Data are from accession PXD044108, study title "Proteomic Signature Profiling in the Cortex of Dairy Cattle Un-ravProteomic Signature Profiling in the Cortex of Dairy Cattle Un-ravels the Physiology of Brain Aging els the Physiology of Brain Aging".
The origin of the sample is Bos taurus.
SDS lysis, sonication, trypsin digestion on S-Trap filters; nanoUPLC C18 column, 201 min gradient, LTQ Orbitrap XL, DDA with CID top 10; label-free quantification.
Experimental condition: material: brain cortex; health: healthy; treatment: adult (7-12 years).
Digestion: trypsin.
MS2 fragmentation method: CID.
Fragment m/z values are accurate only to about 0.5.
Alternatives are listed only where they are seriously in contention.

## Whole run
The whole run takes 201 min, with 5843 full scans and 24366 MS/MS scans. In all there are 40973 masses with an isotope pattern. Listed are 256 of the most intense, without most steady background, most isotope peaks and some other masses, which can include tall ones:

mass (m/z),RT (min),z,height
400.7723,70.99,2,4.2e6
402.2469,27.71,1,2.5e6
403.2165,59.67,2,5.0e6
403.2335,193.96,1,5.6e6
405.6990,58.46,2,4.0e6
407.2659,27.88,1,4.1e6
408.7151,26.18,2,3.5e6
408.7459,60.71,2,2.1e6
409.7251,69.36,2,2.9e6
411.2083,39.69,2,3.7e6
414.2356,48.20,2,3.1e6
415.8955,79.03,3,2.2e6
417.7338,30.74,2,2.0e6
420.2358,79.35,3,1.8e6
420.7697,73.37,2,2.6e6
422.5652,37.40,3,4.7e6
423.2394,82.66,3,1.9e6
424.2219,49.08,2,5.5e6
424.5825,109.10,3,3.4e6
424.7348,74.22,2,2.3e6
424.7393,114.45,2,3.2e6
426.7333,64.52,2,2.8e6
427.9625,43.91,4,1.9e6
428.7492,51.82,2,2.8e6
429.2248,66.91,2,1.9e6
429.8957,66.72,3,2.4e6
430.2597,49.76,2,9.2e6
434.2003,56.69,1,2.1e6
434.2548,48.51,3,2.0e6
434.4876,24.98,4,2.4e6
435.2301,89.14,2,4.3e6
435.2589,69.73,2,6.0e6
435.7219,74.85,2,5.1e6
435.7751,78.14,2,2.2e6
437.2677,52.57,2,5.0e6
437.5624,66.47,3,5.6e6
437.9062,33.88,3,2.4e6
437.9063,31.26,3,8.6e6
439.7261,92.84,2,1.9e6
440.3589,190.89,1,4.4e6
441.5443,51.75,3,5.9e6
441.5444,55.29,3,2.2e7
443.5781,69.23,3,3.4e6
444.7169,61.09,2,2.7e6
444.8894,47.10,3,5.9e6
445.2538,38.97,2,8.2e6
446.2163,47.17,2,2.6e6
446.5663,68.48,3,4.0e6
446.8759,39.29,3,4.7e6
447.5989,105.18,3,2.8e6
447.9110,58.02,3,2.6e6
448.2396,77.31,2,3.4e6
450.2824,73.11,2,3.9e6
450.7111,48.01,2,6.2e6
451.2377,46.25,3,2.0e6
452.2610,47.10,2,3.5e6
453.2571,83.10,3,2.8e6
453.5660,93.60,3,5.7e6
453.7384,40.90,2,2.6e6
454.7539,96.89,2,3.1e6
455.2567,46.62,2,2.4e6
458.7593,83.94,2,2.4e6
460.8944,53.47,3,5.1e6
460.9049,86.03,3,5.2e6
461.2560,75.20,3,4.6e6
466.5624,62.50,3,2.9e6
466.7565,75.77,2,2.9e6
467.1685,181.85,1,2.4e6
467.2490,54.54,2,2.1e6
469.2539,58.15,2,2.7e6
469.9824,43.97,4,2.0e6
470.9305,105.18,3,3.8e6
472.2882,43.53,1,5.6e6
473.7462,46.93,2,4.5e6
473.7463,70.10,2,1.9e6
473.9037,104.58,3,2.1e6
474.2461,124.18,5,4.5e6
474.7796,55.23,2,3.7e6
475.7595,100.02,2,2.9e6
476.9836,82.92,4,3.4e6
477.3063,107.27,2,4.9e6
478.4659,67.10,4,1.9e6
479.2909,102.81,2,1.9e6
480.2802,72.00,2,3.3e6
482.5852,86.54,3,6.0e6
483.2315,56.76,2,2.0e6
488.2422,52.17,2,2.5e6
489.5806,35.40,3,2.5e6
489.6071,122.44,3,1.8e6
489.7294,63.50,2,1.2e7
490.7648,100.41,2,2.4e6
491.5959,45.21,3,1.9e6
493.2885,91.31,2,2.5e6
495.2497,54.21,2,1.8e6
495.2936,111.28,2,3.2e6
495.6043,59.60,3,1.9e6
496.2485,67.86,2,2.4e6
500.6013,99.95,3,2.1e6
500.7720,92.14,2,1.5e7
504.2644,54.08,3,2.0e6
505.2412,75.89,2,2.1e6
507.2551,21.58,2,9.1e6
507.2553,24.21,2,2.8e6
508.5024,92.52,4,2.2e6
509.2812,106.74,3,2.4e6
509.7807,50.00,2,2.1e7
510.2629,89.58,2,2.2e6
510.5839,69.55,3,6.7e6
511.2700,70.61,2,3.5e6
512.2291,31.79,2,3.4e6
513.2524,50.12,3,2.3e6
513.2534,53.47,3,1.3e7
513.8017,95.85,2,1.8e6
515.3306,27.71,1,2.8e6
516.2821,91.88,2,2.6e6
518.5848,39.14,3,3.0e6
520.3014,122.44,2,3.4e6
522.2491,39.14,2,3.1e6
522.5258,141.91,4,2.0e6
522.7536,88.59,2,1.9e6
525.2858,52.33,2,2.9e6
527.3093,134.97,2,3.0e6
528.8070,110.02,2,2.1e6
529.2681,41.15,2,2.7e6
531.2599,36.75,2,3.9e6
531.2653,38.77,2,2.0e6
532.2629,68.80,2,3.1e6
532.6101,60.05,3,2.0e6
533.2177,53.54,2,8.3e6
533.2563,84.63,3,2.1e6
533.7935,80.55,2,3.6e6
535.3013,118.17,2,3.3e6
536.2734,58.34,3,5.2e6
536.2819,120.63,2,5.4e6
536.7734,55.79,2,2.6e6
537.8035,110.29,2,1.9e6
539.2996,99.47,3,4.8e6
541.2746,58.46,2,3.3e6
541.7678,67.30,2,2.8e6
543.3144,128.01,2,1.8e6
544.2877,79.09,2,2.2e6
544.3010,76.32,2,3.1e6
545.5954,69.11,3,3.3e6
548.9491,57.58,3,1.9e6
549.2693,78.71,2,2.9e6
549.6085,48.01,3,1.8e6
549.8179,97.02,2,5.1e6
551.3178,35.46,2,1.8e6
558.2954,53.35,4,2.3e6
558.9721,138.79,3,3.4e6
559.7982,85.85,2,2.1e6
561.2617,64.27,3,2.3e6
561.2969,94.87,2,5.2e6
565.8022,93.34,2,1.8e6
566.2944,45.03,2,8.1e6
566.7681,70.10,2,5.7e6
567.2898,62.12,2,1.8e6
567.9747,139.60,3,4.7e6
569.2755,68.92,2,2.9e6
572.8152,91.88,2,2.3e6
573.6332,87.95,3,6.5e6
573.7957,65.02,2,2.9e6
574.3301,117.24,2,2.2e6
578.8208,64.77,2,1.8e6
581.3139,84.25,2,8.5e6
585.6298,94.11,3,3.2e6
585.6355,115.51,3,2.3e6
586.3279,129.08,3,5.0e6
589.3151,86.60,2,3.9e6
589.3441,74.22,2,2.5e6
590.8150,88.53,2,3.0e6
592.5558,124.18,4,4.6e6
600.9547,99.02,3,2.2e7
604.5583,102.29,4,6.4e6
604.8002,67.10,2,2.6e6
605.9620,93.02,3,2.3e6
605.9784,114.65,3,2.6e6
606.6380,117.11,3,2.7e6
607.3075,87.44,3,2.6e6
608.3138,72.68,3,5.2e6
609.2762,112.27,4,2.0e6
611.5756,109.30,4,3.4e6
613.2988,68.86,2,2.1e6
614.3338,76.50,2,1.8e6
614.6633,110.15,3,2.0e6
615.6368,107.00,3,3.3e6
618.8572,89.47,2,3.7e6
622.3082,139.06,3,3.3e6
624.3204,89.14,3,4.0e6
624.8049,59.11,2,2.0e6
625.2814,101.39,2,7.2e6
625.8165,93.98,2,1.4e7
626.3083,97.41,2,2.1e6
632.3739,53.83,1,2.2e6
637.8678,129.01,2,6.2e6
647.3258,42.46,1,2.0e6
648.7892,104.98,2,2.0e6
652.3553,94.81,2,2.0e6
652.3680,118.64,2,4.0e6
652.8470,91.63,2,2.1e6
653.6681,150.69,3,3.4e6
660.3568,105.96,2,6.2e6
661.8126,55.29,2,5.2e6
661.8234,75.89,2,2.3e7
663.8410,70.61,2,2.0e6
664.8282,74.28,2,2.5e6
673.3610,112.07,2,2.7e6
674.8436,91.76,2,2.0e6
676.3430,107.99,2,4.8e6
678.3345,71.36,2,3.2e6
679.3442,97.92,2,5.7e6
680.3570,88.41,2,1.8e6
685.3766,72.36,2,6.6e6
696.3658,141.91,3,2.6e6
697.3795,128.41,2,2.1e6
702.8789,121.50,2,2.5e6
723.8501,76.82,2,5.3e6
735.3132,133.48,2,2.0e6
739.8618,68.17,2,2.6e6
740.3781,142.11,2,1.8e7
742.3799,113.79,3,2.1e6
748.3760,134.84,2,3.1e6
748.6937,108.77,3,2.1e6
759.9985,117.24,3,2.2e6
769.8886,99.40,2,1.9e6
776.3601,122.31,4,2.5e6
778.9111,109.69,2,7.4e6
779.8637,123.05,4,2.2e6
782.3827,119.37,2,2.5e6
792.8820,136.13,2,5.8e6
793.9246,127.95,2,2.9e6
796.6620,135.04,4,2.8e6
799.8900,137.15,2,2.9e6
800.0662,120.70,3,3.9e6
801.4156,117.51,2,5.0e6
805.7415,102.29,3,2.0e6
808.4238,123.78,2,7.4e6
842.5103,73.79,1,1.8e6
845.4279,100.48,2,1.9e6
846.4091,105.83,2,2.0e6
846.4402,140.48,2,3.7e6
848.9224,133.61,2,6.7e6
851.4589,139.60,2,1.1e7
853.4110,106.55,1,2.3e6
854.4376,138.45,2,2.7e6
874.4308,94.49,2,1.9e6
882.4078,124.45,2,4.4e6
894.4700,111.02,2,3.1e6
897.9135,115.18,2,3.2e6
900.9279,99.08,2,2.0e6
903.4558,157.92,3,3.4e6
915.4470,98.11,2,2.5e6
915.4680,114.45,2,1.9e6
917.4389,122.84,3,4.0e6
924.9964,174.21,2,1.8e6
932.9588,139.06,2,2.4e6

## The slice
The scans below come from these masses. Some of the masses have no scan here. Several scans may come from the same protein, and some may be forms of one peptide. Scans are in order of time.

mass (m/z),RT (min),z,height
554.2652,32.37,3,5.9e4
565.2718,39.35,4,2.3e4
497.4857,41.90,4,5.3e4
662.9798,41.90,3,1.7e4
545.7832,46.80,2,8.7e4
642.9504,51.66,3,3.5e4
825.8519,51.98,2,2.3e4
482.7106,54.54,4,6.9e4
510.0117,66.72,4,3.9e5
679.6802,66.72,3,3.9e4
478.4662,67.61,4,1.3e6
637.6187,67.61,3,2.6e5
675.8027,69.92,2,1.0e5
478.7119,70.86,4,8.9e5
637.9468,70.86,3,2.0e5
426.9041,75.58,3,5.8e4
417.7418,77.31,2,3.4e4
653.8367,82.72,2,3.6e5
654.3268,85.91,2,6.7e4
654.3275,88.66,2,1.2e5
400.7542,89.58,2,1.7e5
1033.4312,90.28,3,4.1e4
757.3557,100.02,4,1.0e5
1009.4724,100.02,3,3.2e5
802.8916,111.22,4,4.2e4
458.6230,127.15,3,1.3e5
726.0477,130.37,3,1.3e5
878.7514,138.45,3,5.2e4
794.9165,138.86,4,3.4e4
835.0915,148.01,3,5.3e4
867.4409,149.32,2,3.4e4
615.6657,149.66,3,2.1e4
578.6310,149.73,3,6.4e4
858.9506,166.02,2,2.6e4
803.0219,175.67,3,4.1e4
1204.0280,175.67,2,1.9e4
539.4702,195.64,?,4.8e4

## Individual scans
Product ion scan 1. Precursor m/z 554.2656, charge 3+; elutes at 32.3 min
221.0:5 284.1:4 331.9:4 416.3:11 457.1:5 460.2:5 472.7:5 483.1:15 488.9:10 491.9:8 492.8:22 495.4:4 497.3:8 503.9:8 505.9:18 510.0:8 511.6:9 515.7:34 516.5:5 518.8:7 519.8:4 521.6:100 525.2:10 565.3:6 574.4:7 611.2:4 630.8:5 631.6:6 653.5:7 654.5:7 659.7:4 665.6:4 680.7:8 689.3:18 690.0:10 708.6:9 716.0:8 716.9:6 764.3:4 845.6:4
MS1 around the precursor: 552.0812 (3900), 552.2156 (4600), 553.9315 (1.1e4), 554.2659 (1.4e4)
Call: GGIGAGARDSTSQC[+57.0215]APR
Confidence in the match: highly likely, 90%
Source protein: DAZ-associated protein 1 (DAZAP1, A0A3Q1M8V6)
Labelled peaks:
511.6: y9(2+)
515.7: b12(2+)
653.5: y12(2+)
659.7: b14(2+)
689.3: y13(2+)
708.6: y14-H2O(2+) or y14-NH3(2+)

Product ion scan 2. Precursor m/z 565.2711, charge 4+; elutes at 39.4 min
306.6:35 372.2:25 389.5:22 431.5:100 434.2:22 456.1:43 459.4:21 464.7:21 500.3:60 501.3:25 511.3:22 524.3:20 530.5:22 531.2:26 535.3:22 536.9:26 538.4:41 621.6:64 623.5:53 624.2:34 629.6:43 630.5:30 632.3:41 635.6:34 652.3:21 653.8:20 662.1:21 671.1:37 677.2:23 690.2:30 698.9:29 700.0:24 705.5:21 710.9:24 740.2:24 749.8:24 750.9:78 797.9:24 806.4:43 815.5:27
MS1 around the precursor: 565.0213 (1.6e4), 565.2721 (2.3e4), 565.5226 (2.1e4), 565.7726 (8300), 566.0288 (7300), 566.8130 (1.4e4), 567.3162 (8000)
Call: NRTQEQC[+57.0215]VHNETKNELEK selected as M+1
Confidence in the match: less likely, 30%
Close rivals: NRTQEQC[+57.0215]VHN[+0.9840]ETKNELEK [less likely, 20%]; NRTQEQ[+0.9840]C[+57.0215]VHNETKNELEK [less likely, 15%]; N[+0.9840]RTQEQC[+57.0215]VHNETKNELEK [less likely, 10%]
Source protein: Dynamin-like GTPase OPA1, mitochondrial (OPA1, A0A3Q1LJL3), if the peptide is right
Labelled peaks, assuming the first:
372.2: b3
459.4: b7(2+)
500.3: b4
501.3: b4 iso1
621.6: y10(2+)
629.6: y15(3+) or b5
632.3: y5
671.1: y11(2+)
698.9: b11(2+)
749.8: b12(2+)
750.9: y12(2+)

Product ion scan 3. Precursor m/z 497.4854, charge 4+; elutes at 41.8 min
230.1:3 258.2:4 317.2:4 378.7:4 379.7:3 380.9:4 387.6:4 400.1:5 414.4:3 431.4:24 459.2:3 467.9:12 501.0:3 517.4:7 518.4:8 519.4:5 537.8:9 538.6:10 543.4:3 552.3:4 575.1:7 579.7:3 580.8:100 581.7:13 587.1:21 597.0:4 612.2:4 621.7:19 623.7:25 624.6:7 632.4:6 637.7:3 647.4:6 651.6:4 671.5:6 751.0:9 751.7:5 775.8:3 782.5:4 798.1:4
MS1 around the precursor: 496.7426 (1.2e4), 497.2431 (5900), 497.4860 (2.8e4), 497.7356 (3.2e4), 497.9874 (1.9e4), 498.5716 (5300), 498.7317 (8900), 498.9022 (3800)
Call: TQEQC[+57.0215]VHNETKNELEK
Confidence in the match: almost certain, 99%
Source protein: Dynamin-like GTPase OPA1, mitochondrial (OPA1, A0A3Q1LJL3)
Labelled peaks:
230.1: b2
258.2: y2-H2O
431.4: y7(2+)
518.4: y4
537.8: y13-H2O(3+)
580.8: y14-H2O(3+)
621.7: y10(2+)
632.4: y5
647.4: b5
751.0: y12(2+)

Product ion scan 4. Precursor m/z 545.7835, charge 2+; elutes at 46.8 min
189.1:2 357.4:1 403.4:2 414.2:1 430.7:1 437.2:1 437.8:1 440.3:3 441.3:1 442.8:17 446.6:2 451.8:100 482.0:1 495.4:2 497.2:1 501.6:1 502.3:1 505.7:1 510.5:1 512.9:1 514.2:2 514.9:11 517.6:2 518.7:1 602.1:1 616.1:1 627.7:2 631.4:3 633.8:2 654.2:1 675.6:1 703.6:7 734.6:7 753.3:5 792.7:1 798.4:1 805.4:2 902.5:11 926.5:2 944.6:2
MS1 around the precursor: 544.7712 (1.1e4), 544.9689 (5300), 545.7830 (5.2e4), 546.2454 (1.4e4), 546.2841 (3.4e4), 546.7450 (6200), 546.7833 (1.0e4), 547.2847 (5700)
Call: TSPATMQVQK
Confidence in the match: almost certain, 99%
Source protein: Microtubule-associated protein tau (MAPT, P29172)
Labelled peaks:
440.3: b5-H2O
442.8: y8-H2O(2+)
451.8: y8(2+)
495.4: y9(2+)
734.6: y6
805.4: y7
902.5: y8

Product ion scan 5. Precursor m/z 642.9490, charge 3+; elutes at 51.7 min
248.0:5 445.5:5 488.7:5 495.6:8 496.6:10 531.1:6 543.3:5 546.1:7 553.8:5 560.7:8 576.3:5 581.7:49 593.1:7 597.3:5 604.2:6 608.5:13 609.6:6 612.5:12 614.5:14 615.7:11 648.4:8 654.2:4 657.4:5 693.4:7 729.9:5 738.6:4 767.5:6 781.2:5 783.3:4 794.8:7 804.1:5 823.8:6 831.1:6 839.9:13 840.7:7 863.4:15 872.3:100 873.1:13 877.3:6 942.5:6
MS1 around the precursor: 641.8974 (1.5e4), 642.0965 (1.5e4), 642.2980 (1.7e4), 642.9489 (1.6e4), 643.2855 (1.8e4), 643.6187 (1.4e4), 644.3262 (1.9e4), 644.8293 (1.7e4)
Call: SPPGLC[+57.0215]NM[+15.9949]YQDGHHAAR
Confidence in the match: almost certain, 98%
Source protein: Myelin basic protein (MBP, A0ABI0P6E6)
Labelled peaks:
581.7: y15(3+)
612.5: b6
648.4: y6
738.6: y12(2+)
872.3: y15(2+)

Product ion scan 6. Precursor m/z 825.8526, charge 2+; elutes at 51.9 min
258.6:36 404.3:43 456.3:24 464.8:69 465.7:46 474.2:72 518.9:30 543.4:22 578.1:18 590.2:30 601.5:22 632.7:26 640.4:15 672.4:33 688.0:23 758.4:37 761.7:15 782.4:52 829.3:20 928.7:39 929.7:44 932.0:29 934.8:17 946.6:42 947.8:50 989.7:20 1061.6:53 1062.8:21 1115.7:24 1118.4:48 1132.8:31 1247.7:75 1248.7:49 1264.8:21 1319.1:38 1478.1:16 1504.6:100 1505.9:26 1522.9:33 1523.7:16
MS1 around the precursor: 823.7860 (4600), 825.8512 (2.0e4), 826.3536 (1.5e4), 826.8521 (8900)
Call: [+42.0106]-SEEMADQREEAGEK
Confidence in the match: almost certain, 99%
Source protein: Seipin (BSCL2, A0A3Q1NNA0)
Labelled peaks:
404.3: y4
474.2: y8(2+)
590.2: b5
632.7: y11(2+)
688.0: y12-H2O(2+)
761.7: y13(2+)
946.6: y8
989.7: b8
1061.6: y9
1118.4: b9
1132.8: y10
1247.7: b10
1248.7: b10 iso1
1504.6: b13

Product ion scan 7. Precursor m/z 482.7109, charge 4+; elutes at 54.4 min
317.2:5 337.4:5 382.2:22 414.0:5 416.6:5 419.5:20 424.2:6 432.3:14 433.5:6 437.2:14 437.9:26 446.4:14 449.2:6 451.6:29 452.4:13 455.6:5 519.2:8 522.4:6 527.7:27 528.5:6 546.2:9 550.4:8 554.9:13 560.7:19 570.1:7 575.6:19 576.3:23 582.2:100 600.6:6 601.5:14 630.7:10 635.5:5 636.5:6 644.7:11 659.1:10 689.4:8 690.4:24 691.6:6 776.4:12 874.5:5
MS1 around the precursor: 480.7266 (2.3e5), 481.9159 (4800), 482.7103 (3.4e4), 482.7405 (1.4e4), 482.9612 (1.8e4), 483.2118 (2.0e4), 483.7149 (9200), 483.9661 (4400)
Call: SPPGLC[+57.0215]N[+0.9840]M[+15.9949]YQDGHHAAR
Confidence in the match: about even, 55%
Close rivals: SPP[+15.9949]GLC[+57.0215]N[+0.9840]MYQDGHHAAR [less likely, 35%]
The doubt is over which residue is modified.
Source protein: Myelin basic protein (MBP, A0ABI0P6E6)
Labelled peaks, assuming the first:
317.2: y3
382.2: y7(2+)
437.2: y4-NH3 or y8-H2O(2+)
446.4: y8(2+)
527.7: y9(2+)
582.2: y15(3+)
601.5: y10(2+)
659.1: y11(2+)

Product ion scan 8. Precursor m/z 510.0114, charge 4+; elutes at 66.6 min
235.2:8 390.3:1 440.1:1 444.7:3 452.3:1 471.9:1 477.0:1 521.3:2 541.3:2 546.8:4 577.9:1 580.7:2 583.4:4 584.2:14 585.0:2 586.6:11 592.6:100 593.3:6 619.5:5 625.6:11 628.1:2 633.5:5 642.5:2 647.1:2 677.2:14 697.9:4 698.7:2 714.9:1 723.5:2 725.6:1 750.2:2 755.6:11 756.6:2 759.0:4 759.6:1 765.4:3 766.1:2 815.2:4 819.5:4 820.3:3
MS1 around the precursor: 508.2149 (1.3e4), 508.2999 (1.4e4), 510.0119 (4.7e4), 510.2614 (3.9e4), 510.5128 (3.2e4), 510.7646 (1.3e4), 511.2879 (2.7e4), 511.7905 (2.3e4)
Call: YVHKDETMRPSTAFQVK
Confidence in the match: almost certain, 99%
Source protein: Contactin-1 (CNTN1, Q28106)
Labelled peaks:
235.2: a2
546.8: y14(3+)
580.7: b9(2+)
592.6: y15(3+) or y5
633.5: y11(2+)
697.9: y12(2+)
755.6: y13(2+)
759.0: b13(2+)
819.5: y14(2+)

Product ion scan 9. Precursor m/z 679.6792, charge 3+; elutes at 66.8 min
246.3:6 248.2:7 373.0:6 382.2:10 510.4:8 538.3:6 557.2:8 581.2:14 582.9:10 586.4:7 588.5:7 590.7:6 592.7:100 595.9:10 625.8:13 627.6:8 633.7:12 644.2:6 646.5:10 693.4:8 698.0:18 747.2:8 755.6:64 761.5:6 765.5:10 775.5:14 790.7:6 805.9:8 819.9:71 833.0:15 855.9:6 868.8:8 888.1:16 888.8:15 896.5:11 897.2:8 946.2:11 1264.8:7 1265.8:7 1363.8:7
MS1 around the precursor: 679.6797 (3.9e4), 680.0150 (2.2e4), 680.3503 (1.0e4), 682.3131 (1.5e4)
Same neutral mass as scan 8, at another charge and at about the same time. The peaks in common include that scan's b9(2+), y11(2+), y12(2+), y13(2+) and y14(2+).
Call: YVHKDETMRPSTAFQVK
Confidence in the match: almost certain, 99%
Source protein: Contactin-1 (CNTN1, Q28106)
Labelled peaks:
246.3: y2
382.2: b3-H2O
510.4: b4-H2O
581.2: b9(2+)
582.9: y10(2+)
592.7: y15(3+) or y5
633.7: y11(2+)
693.4: y6
698.0: y12(2+)
755.6: y13(2+)
819.9: y14(2+)
896.5: b15(2+)
946.2: b16(2+)
1265.8: y11

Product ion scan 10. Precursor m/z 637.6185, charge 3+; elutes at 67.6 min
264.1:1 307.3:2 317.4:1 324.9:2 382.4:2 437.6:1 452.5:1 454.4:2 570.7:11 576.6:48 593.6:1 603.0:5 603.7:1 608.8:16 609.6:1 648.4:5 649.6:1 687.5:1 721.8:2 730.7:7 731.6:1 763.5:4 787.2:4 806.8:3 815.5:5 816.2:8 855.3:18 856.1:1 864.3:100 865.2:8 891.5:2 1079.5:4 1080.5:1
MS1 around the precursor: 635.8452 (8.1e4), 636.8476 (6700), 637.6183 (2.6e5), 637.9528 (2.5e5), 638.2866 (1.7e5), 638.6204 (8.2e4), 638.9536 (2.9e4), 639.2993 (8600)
Compared with scan 5, this peptide measures about 15.99 Da lighter. Shared peaks include that scan's y6. Moved by the same mass, divided by the ion's charge: that scan's y12(2+) to 730.7, y15(2+) to 864.3, y15(3+) to 576.6.
Call: SPPGLC[+57.0215]NMYQDGHHAAR
Confidence in the match: almost certain, 99%
Source protein: Myelin basic protein (MBP, A0ABI0P6E6)
Labelled peaks:
454.4: y4
570.7: y15-H2O(3+) or y15-NH3(3+)
576.6: y15(3+)
608.8: y16(3+)
648.4: y6
649.6: y6 iso1
730.7: y12(2+)
763.5: y7
787.2: y13(2+)
815.5: y14(2+)
855.3: y15-H2O(2+)
864.3: y15(2+)

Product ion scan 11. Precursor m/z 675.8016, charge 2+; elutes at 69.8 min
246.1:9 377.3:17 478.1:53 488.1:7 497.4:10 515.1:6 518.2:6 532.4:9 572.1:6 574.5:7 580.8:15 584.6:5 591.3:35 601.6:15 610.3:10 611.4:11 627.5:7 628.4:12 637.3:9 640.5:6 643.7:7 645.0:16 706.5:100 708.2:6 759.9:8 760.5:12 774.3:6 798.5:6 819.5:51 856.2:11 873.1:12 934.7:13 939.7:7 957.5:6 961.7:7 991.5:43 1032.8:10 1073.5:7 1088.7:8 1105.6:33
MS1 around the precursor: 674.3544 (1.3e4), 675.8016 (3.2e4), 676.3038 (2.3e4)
Call: MNNGDIDLTSDR
Confidence in the match: almost certain, 99%
Source protein: Contactin-1 (CNTN1, Q28106)
Labelled peaks:
246.1: b2
377.3: y3
478.1: y4
515.1: b5-NH3
532.4: b5
574.5: y5-NH3
591.3: y5
601.6: y11-H2O(2+)
610.3: y11(2+)
627.5: b6-H2O
628.4: b6-NH3
706.5: y6
760.5: b7
819.5: y7
934.7: y8
957.5: b9-NH3
991.5: y9
1105.6: y10

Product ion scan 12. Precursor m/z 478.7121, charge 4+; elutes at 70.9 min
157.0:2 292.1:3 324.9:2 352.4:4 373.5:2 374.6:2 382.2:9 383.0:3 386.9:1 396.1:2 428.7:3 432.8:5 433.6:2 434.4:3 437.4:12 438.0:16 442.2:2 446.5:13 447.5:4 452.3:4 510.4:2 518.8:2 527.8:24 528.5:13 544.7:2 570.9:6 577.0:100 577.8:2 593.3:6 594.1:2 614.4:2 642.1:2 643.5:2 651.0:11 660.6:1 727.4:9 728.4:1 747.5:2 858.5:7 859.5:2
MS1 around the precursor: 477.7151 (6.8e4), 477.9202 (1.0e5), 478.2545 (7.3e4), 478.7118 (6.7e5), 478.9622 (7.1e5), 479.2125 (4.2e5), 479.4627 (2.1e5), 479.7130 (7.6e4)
Call: SPPGLC[+57.0215]N[+0.9840]MYQDGHHAAR
Confidence in the match: highly likely, 95%
Source protein: Myelin basic protein (MBP, A0ABI0P6E6)
Labelled peaks:
352.4: y9(3+)
382.2: y7(2+)
437.4: y4-NH3 or y8-H2O(2+)
446.5: y8(2+)
452.3: b5
527.8: y9(2+)
577.0: y15(3+)
593.3: y10(2+)
651.0: y11(2+)
727.4: b7
728.4: b7 iso1
858.5: b8
859.5: b8 iso1

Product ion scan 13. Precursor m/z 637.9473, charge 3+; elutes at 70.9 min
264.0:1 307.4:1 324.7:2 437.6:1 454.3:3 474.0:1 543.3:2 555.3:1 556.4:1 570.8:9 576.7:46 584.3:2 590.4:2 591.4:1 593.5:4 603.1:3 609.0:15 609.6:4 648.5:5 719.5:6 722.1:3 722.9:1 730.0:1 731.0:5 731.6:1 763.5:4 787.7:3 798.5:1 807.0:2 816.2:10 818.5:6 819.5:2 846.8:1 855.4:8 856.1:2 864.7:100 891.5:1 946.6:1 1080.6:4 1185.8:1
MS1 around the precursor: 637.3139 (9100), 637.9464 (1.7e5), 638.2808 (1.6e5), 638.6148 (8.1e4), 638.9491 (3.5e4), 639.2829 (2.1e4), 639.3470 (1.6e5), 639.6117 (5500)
Compared with scan 10, this peptide measures about 0.99 Da heavier. Shared peaks include that scan's y4, y6, y7, y12(2+), y13(2+), y15(2+), y15(3+) and y16(3+).
Call: SPPGLC[+57.0215]N[+0.9840]MYQDGHHAAR
Confidence in the match: highly likely, 90%
Source protein: Myelin basic protein (MBP, A0ABI0P6E6)
Labelled peaks:
454.3: y4
570.8: y15-H2O(3+)
576.7: y15(3+)
593.5: y10(2+)
609.0: y16(3+)
648.5: y6
722.1: y12-H2O(2+)
731.0: y12(2+)
763.5: y7
787.7: y13(2+)
807.0: y14-H2O(2+)
816.2: y14(2+)
855.4: y15-H2O(2+)
864.7: y15(2+)
891.5: y8

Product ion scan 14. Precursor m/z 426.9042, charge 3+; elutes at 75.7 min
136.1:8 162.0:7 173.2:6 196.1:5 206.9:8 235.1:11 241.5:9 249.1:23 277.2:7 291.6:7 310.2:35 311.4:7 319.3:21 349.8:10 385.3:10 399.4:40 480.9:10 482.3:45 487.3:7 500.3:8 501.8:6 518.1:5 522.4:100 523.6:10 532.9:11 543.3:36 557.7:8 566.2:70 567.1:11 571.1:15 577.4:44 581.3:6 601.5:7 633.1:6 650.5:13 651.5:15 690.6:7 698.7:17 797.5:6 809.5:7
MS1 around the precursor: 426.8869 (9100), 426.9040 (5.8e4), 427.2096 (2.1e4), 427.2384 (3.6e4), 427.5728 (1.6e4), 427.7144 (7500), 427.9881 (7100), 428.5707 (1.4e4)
Call: ARPIPYVYGSR
Confidence in the match: about even, 60%
Source protein: Glucose-6-phosphate 1-dehydrogenase (G6PD, A0AAA9SCJ6), if the peptide is right
Labelled peaks:
136.1: imm Y
291.6: y5(2+)
319.3: y3
349.8: b6(2+)
399.4: b7(2+)
480.9: b8(2+)
482.3: y4
581.3: y5
698.7: b6
797.5: b7

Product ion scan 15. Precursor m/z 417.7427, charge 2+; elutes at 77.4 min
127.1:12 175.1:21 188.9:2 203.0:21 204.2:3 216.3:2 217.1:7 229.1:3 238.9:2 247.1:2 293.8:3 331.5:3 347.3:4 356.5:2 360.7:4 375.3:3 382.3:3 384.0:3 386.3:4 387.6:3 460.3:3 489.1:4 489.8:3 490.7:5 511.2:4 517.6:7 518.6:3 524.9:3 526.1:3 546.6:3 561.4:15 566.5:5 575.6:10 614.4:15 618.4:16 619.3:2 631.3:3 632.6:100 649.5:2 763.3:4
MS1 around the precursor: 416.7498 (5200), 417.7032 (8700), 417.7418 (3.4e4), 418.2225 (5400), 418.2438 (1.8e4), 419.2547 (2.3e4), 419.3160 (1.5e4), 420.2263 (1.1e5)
Call: AMATLLSK
Confidence in the match: highly likely, 85%
Source protein: Solute carrier family 12 member 2 (SLC12A2, F1MS08)
Labelled peaks:
175.1: a2
203.0: b2
217.1: y2-NH3
347.3: y3
375.3: b4
382.3: y7(2+)
561.4: y5
614.4: y6-H2O
632.6: y6

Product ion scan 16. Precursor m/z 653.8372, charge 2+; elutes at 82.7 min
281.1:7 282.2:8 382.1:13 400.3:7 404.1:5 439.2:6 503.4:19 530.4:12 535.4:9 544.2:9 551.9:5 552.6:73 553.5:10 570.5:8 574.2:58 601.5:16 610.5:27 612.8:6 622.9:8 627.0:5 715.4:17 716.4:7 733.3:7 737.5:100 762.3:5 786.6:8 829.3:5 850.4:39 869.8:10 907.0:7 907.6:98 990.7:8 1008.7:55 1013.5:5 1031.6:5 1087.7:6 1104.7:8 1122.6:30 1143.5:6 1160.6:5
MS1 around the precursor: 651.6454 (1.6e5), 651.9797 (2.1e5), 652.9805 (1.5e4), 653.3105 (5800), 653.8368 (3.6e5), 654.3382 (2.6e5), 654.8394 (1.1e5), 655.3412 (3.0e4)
Call: SPNTGLYANLEK
Confidence in the match: almost certain, 99%
Source protein: NAD-dependent protein deacetylase sirtuin-2 (SIRT2, F6QK60)
Labelled peaks:
281.1: b3-H2O
282.2: b3-NH3
382.1: b4-H2O
400.3: b4
439.2: b5-H2O
503.4: y4
570.5: b6
574.2: y5
601.5: y11-H2O(2+)
610.5: y11(2+)
715.4: b7-H2O
733.3: b7
737.5: y6
786.6: b8-H2O
850.4: y7
907.6: y8
990.7: y9-H2O
1008.7: y9
1013.5: b10-H2O
1031.6: b10
1104.7: y10-H2O
1122.6: y10
1160.6: b11

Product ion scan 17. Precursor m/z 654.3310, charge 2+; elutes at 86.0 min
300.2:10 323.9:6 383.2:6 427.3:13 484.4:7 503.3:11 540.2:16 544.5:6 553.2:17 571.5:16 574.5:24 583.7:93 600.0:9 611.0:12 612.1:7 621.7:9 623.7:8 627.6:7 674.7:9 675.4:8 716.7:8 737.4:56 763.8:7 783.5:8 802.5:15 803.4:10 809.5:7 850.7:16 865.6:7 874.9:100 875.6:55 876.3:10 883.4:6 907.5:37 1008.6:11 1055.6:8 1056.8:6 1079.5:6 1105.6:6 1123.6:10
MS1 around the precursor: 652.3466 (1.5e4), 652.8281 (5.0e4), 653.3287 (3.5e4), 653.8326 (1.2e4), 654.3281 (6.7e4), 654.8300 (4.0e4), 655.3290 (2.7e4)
Against scan 16, the neutral mass is about 0.99 Da heavier. Recurring here: that scan's y4, y5, y6, y7, y8 and y9.
Call: SPN[+0.9840]TGLYANLEK
Confidence in the match: almost certain, 98%
Source protein: NAD-dependent protein deacetylase sirtuin-2 (SIRT2, F6QK60)
Labelled peaks:
300.2: b3
383.2: b4-H2O
503.3: y4
571.5: b6
574.5: y5
611.0: y11(2+)
737.4: y6
850.7: y7
907.5: y8
1008.6: y9
1105.6: y10-H2O
1123.6: y10

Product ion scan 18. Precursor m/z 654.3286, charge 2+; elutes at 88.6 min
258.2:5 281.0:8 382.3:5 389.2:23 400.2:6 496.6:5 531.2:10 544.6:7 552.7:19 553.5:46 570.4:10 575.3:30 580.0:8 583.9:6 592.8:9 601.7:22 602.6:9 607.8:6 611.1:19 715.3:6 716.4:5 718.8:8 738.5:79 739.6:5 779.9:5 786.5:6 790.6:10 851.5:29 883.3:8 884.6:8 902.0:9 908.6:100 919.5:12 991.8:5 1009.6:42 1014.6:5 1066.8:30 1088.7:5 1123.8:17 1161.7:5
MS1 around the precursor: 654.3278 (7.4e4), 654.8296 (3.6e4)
Call: SPNTGLYAN[+0.9840]LEK
Confidence in the match: almost certain, 99%
Source protein: NAD-dependent protein deacetylase sirtuin-2 (SIRT2, F6QK60)
Labelled peaks:
258.2: y2-H2O
382.3: b4-H2O
389.2: y3
400.2: b4
570.4: b6
575.3: y5
611.1: y11(2+)
715.3: b7-H2O
738.5: y6
739.6: y6 iso1
786.5: b8-H2O
851.5: y7
908.6: y8
919.5: b9
1009.6: y9
1014.6: b10-H2O
1123.8: y10
1161.7: b11

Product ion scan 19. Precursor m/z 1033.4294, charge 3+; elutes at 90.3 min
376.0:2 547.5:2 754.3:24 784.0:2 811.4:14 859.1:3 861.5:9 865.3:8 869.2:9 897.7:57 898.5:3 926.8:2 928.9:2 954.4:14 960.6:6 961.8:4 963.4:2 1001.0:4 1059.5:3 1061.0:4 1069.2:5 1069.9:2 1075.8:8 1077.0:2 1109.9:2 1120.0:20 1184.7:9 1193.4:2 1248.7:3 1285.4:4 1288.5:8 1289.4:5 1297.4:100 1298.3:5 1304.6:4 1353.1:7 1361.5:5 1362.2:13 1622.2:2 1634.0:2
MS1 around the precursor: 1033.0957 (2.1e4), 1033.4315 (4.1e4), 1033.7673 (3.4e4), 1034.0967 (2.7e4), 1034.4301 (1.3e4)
Call: GTGC[+57.0215]EPEETVMIGDDC[+57.0215]RDDVGGAQN[+0.9840]AGMR
Confidence in the match: less likely, 25%
Close rivals: GTGC[+57.0215]EPEETVMIGDDC[+57.0215]RDDVGGAQ[+0.9840]NAGMR [less likely, 10%]
The doubt is over which residue is modified.
Source protein: Haloacid dehalogenase-like hydrolase domain-containing protein 2 (HDHD2, Q3ZCH9), if the peptide is right
Labelled peaks, assuming the first:
754.3: y14(2+)
869.2: y16(2+)
897.7: y17(2+)
954.4: b17(2+) or y18(2+)
1120.0: y21(2+)
1184.7: y22(2+)
1297.4: y24(2+)
1304.6: b12
1362.2: y25(2+)

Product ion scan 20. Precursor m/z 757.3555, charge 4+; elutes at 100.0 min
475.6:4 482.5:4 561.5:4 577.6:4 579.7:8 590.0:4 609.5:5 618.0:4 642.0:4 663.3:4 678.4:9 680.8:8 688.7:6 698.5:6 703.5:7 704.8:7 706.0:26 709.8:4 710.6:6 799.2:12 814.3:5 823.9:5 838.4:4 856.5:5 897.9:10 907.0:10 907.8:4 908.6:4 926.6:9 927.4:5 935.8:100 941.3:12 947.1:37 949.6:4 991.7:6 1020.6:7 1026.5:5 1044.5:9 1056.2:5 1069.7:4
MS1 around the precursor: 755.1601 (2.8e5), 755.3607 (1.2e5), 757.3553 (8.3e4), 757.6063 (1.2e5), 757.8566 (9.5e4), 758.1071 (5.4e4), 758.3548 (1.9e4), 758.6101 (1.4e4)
Call: STPTAEAEEAGIGDTSNLEDQAAGHVTQAR
Confidence in the match: highly likely, 90%
Source protein: a variant or close relative of Microtubule-associated protein tau (MAPT, P29172)
Labelled peaks:
799.2: y15(2+)
897.9: y17-H2O(2+)
907.0: y17(2+)
926.6: y18-H2O(2+)
935.8: y18(2+)
947.1: y28(3+)
1044.5: b11
1056.2: y21(2+)

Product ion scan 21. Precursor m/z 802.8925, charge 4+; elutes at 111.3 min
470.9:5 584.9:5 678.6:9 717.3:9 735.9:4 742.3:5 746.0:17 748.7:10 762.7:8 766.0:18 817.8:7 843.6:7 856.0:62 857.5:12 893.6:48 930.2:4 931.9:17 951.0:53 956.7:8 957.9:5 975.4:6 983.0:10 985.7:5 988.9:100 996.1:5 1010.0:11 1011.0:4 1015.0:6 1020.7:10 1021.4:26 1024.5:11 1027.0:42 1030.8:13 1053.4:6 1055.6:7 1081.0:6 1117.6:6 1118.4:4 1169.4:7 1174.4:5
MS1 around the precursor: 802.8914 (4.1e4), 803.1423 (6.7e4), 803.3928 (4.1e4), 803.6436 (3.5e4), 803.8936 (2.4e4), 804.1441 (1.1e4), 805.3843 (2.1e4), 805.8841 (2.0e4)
Call: MNNGDIDLTSDRYSMVGGNLVINNPDKQK
Confidence in the match: highly likely, 90%
Source protein: Contactin-1 (CNTN1, Q28106)
Labelled peaks:
678.6: y18(3+)
742.3: b7-H2O
746.0: y20(3+)
748.7: y14(2+) or b13(2+)
843.6: y7
857.5: b15(2+) or y16(2+)
893.6: y24(3+)
930.2: y17-H2O(2+)
931.9: y25(3+)
956.7: y8
988.9: y27(3+)
1021.4: b19(2+)
1027.0: y28(3+)
1055.6: y9

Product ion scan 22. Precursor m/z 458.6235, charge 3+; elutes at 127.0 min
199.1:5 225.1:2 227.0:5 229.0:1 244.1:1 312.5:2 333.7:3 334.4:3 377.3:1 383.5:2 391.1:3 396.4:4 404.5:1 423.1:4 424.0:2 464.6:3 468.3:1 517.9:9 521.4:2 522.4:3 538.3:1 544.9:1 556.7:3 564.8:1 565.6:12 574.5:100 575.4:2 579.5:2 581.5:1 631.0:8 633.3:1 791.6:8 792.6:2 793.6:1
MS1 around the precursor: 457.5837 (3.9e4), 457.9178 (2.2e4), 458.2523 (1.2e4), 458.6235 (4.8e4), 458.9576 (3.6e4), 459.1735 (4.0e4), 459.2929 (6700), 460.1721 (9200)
Call: LLLDGAPLIAIHK
Confidence in the match: almost certain, 99%
Source protein: Haloacid dehalogenase-like hydrolase domain-containing protein 2 (HDHD2, Q3ZCH9)
Labelled peaks:
227.0: b2
383.5: y11(3+)
396.4: y7(2+)
517.9: y10(2+)
565.6: y11-H2O(2+)
574.5: y11(2+)
631.0: y12(2+)
791.6: y7
792.6: y7 iso1

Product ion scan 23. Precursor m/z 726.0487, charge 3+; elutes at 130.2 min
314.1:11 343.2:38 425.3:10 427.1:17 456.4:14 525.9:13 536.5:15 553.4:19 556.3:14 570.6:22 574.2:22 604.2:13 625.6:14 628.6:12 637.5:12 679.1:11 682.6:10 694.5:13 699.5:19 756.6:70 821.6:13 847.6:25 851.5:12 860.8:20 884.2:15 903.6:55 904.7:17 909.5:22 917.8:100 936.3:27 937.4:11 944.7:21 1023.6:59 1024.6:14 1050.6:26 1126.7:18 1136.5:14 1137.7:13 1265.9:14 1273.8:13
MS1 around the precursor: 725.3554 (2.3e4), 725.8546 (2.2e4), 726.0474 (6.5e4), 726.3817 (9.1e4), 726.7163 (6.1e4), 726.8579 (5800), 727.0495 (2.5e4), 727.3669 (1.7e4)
Call: C[+57.0215]QSVVKPDIVFFGENLPAR
Confidence in the match: almost certain, 99%
Source protein: NAD-dependent protein deacetylase sirtuin-2 (SIRT2, F6QK60)
Labelled peaks:
343.2: y3
456.4: y4
525.9: y9(2+)
553.4: y5-NH3
556.3: b5-H2O
570.6: y5
574.2: b5
628.6: b11-H2O(2+)
637.5: b11(2+)
699.5: y6
756.6: y7
851.5: y15(2+)
860.8: b15(2+)
903.6: y8
904.7: y8 iso1
917.8: b16(2+)
944.7: y17(2+)
1050.6: y9
1126.7: b10
1273.8: b11

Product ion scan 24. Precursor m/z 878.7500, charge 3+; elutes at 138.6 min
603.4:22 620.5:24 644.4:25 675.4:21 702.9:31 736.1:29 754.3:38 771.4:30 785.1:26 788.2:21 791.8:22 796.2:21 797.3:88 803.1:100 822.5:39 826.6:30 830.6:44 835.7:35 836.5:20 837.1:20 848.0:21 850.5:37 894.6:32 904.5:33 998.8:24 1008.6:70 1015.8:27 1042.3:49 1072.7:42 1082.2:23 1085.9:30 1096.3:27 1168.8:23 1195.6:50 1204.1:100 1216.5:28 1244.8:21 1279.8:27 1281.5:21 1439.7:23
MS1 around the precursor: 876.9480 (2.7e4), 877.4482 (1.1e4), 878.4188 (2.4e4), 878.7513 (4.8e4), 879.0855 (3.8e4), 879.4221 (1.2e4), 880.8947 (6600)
Call: LLPFHLQLFQNNC[+57.0215]GESDQDTEK selected as M+1
Confidence in the match: about even, 50%
Close rivals: LLPFHLQ[+0.9840]LFQNNC[+57.0215]GESDQDTEK [less likely, 20%]
Source protein: ENDOD1 protein (ENDOD1, A7YY77), if the peptide is right
Labelled peaks, assuming the first:
603.4: y5-NH3
803.1: y20(3+)
822.5: y7
998.8: b17-H2O(2+) or b17-NH3(2+)
1008.6: y9
1082.2: y18(2+)
1204.1: y20(2+)

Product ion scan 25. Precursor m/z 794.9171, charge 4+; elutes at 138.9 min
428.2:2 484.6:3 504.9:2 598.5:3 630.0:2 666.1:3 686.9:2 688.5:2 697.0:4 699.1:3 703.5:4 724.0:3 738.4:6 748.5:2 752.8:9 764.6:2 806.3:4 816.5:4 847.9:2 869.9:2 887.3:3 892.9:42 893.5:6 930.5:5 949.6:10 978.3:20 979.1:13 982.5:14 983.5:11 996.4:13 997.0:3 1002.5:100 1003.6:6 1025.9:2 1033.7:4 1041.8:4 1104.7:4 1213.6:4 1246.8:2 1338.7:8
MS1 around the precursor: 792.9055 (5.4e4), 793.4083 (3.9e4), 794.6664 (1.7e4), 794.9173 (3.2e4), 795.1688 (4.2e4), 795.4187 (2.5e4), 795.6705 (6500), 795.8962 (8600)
Call: TAASGIPYHSEVPVSLKEAIC[+57.0215]EVALDYKK selected as M+1
Confidence in the match: highly likely, 90%
Source protein: Spectrin beta chain (SPTBN1, A0A3Q1MXU7)
Labelled peaks:
598.5: b7
892.9: y23(3+)
949.6: y25(3+)
978.3: y26(3+)
982.5: y17(2+)
1213.6: b12

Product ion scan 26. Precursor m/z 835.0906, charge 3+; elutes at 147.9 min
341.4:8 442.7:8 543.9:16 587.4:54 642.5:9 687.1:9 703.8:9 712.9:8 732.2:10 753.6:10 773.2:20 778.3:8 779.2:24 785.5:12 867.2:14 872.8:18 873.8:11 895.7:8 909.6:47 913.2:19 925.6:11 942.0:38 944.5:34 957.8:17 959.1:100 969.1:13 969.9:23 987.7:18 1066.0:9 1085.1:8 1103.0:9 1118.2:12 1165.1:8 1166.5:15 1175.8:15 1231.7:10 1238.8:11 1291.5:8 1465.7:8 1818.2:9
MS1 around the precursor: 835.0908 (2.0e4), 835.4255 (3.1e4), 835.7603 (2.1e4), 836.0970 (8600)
Call: ALTPQC[+57.0215]GSGDELYIIAGAVPSDLR
Confidence in the match: about even, 60%
Source protein: ENDOD1 protein (ENDOD1, A7YY77), if the peptide is right
Labelled peaks:
587.4: y5
753.6: b14(2+)
872.8: b9
873.8: b9 iso1
909.6: b18(2+)
959.1: b19(2+)
987.7: b10
1165.1: b23(2+)
1818.2: b18

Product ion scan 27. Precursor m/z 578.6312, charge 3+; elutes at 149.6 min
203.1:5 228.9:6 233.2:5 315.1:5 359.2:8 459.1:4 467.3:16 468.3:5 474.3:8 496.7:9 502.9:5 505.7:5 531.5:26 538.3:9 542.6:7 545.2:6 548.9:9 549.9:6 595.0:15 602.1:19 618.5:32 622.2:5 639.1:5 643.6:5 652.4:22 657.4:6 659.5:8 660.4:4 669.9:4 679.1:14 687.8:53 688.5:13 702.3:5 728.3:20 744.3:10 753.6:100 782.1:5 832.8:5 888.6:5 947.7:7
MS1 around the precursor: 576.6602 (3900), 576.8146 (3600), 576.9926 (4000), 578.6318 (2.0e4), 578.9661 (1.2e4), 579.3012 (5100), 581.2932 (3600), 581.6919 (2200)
Call: DLMADLKSELSGDLAR
Confidence in the match: almost certain, 99%
Source protein: Annexin A6 (ANXA6, P79134)
Labelled peaks:
359.2: y3
474.3: y4 or y9(2+)
531.5: y5
538.3: y10(2+)
595.0: y11(2+)
618.5: y6
643.6: y12-H2O(2+)
652.4: y12(2+)
659.5: b6
660.4: b6 iso1
679.1: y13-H2O(2+)
687.8: y13(2+)
753.6: y14(2+)
947.7: y9

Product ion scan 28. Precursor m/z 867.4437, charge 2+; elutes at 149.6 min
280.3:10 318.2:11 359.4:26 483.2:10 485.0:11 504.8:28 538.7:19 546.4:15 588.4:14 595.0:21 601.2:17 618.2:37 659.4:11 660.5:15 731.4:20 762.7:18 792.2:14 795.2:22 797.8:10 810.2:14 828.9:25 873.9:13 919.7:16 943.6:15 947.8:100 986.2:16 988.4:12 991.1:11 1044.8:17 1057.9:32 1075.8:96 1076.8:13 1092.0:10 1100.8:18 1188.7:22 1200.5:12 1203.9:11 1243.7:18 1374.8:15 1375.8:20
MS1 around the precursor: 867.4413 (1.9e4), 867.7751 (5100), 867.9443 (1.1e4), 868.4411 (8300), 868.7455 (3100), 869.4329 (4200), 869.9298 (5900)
Same neutral mass as scan 27, in a different charge state and at about the same time. The peaks in common include that scan's b6, y3, y6, y9, y10(2+) and y11(2+).
Call: DLMADLKSELSGDLAR
Confidence in the match: almost certain, 99%
Source protein: Annexin A6 (ANXA6, P79134)
Labelled peaks:
359.4: y3
538.7: y10(2+)
546.4: b5
595.0: y11(2+)
618.2: y6
659.4: b6
731.4: y7
810.2: y15(2+)
947.8: y9
1075.8: y10
1076.8: y10 iso1
1188.7: y11
1203.9: b11
1243.7: b12-NH3
1374.8: y13
1375.8: b13

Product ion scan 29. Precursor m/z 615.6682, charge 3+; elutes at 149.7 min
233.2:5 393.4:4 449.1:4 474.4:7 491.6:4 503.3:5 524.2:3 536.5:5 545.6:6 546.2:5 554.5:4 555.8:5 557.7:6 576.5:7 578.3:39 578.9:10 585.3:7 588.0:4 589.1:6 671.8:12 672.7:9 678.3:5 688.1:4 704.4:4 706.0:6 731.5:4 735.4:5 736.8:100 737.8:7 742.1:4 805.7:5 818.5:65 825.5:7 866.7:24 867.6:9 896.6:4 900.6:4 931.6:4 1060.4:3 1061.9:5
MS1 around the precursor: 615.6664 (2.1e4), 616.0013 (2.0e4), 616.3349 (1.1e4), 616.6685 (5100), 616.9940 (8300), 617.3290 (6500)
Call: LPYPEAIFEISYFKK
Confidence in the match: almost certain, 99%
Source protein: NAD-dependent protein deacetylase sirtuin-2 (SIRT2, F6QK60)
Labelled peaks:
578.3: y14(3+)
671.8: b6
688.1: y11(2+)
736.8: y12(2+)
866.7: y14(2+)
931.6: b8
1061.9: y8

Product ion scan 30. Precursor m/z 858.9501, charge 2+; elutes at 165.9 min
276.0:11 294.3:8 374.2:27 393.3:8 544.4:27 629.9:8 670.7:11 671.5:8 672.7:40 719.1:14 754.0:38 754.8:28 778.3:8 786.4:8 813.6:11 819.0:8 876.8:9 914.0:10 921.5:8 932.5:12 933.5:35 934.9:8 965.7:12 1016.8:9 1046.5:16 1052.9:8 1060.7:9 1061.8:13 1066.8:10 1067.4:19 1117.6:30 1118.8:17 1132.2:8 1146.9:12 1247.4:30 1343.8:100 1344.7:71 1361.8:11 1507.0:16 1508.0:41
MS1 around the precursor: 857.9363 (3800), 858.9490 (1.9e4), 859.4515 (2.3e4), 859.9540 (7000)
Call: LPYPEAIFEISYFK
Confidence in the match: almost certain, 99%
Source protein: NAD-dependent protein deacetylase sirtuin-2 (SIRT2, F6QK60)
Labelled peaks:
294.3: y2
374.2: b3
544.4: y4
672.7: y11(2+)
754.0: y12(2+)
786.4: y6
933.5: y7
1046.5: y8
1060.7: b9
1117.6: y9
1343.8: y11
1344.7: y11 iso1

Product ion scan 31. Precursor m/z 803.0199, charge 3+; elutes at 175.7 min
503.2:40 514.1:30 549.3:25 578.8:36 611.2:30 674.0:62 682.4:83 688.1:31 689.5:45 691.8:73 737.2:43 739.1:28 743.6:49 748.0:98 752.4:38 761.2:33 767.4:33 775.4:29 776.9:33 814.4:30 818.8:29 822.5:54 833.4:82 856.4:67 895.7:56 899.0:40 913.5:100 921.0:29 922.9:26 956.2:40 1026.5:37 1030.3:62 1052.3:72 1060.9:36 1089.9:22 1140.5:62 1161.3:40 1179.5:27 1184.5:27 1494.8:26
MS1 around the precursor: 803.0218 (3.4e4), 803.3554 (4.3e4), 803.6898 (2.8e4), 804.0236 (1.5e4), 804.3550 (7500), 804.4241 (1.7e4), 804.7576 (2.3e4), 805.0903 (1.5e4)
Call: TGQTDPFLGMMMALGGGMDFDSK
Confidence in the match: highly likely, 90%
Source protein: NAD-dependent protein deacetylase sirtuin-2 (SIRT2, F6QK60)
Labelled peaks:
503.2: b5
549.3: y11(2+)
611.2: y5
682.4: b13-H2O(2+)
691.8: b13(2+)
739.1: b14-H2O(2+)
748.0: b14(2+)
767.4: b15-H2O(2+)
833.4: b17(2+)
856.4: y8
899.0: b18(2+)
913.5: y9
1026.5: y10
1030.3: b20(2+)
1060.9: y20(2+)
1179.5: b11
1494.8: b14

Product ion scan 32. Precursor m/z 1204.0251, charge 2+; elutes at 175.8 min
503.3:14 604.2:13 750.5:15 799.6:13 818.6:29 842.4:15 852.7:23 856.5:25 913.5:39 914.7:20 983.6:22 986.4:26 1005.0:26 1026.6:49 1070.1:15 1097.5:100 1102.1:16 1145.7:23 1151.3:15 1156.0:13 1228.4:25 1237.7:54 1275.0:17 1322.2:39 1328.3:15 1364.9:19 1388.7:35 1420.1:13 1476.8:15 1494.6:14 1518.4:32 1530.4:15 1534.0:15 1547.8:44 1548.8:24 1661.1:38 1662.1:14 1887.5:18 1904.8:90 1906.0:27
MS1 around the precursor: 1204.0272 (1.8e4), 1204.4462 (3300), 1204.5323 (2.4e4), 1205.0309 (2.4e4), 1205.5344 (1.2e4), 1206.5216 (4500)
Same neutral mass as scan 31, in a different charge state and at about the same time. The peaks in common include that scan's b5, b14, y8, y9 and y10.
Call: TGQTDPFLGMMMALGGGMDFDSK
Confidence in the match: highly likely, 90%
Source protein: NAD-dependent protein deacetylase sirtuin-2 (SIRT2, F6QK60)
Labelled peaks:
503.3: b5
799.6: y7
842.4: b8-H2O
856.5: y8
913.5: y9
914.7: y9 iso1
1026.6: y10
1097.5: y11
1228.4: y12
1476.8: b14-H2O
1494.6: b14
1534.0: b15-H2O
1547.8: y15
1548.8: y15 iso1
1661.1: y16
1662.1: y16 iso1
1904.8: y18
1906.0: y18 iso1

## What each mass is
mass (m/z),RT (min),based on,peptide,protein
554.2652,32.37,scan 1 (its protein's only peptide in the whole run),GGIGAGARDSTSQC[+57.0215]APR,DAZAP1 (rests on one peptide)
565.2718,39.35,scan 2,NRTQEQC[+57.0215]VHNETKNELEK selected as M+1 (only a guess),"OPA1, if the peptide is right"
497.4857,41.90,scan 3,TQEQC[+57.0215]VHNETKNELEK,OPA1
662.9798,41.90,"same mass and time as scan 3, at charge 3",TQEQC[+57.0215]VHNETKNELEK,OPA1
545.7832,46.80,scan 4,TSPATMQVQK,MAPT
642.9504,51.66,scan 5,SPPGLC[+57.0215]NM[+15.9949]YQDGHHAAR,MBP
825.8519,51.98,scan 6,[+42.0106]-SEEMADQREEAGEK,BSCL2
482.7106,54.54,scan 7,SPPGLC[+57.0215]N[+0.9840]M[+15.9949]YQDGHHAAR (site uncertain),MBP
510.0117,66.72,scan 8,YVHKDETMRPSTAFQVK,CNTN1
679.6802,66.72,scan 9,YVHKDETMRPSTAFQVK,CNTN1
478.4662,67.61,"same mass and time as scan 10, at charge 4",SPPGLC[+57.0215]NMYQDGHHAAR,MBP
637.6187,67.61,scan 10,SPPGLC[+57.0215]NMYQDGHHAAR,MBP
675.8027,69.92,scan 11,MNNGDIDLTSDR,CNTN1
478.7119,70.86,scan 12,SPPGLC[+57.0215]N[+0.9840]MYQDGHHAAR,MBP
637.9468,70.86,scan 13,SPPGLC[+57.0215]N[+0.9840]MYQDGHHAAR,MBP
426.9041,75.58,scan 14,ARPIPYVYGSR (uncertain),"G6PD, if the peptide is right"
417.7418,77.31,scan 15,AMATLLSK,SLC12A2
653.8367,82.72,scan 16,SPNTGLYANLEK,SIRT2
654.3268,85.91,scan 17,SPN[+0.9840]TGLYANLEK,SIRT2
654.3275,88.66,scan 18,SPNTGLYAN[+0.9840]LEK,SIRT2
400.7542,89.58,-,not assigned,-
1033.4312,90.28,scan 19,GTGC[+57.0215]EPEETVMIGDDC[+57.0215]RDDVGGAQN[+0.9840]AGMR (only a guess),"HDHD2, if the peptide is right"
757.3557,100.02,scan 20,STPTAEAEEAGIGDTSNLEDQAAGHVTQAR,a variant or close relative of MAPT
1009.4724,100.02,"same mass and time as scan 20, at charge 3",STPTAEAEEAGIGDTSNLEDQAAGHVTQAR,a variant or close relative of MAPT
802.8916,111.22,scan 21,MNNGDIDLTSDRYSMVGGNLVINNPDKQK,CNTN1
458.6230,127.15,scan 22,LLLDGAPLIAIHK,HDHD2
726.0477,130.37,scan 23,C[+57.0215]QSVVKPDIVFFGENLPAR,SIRT2
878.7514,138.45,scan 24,LLPFHLQLFQNNC[+57.0215]GESDQDTEK selected as M+1 (uncertain),"ENDOD1, if the peptide is right"
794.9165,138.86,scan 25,TAASGIPYHSEVPVSLKEAIC[+57.0215]EVALDYKK selected as M+1,SPTBN1
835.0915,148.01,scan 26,ALTPQC[+57.0215]GSGDELYIIAGAVPSDLR (uncertain),"ENDOD1, if the peptide is right"
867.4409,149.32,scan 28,DLMADLKSELSGDLAR,ANXA6
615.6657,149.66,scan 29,LPYPEAIFEISYFKK,SIRT2
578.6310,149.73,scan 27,DLMADLKSELSGDLAR,ANXA6
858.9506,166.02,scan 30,LPYPEAIFEISYFK,SIRT2
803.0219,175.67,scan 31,TGQTDPFLGMMMALGGGMDFDSK,SIRT2
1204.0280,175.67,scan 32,TGQTDPFLGMMMALGGGMDFDSK,SIRT2
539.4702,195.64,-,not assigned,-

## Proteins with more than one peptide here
- Scans 4 and 20: 2 peptides of Microtubule-associated protein tau (MAPT, P29172) or of its close relatives.
- Scans 8, 9, 11 and 21: 3 peptides of Contactin-1 (CNTN1, Q28106). These scans cover residues 79-107 and 767-783 of its 1018 residues.
- Scans 16, 17, 18, 23, 29, 30, 31 and 32: 5 peptides of NAD-dependent protein deacetylase sirtuin-2 (SIRT2, F6QK60). These scans cover residues 165-176, 179-193, 291-309 and 357-379 of its 457 residues.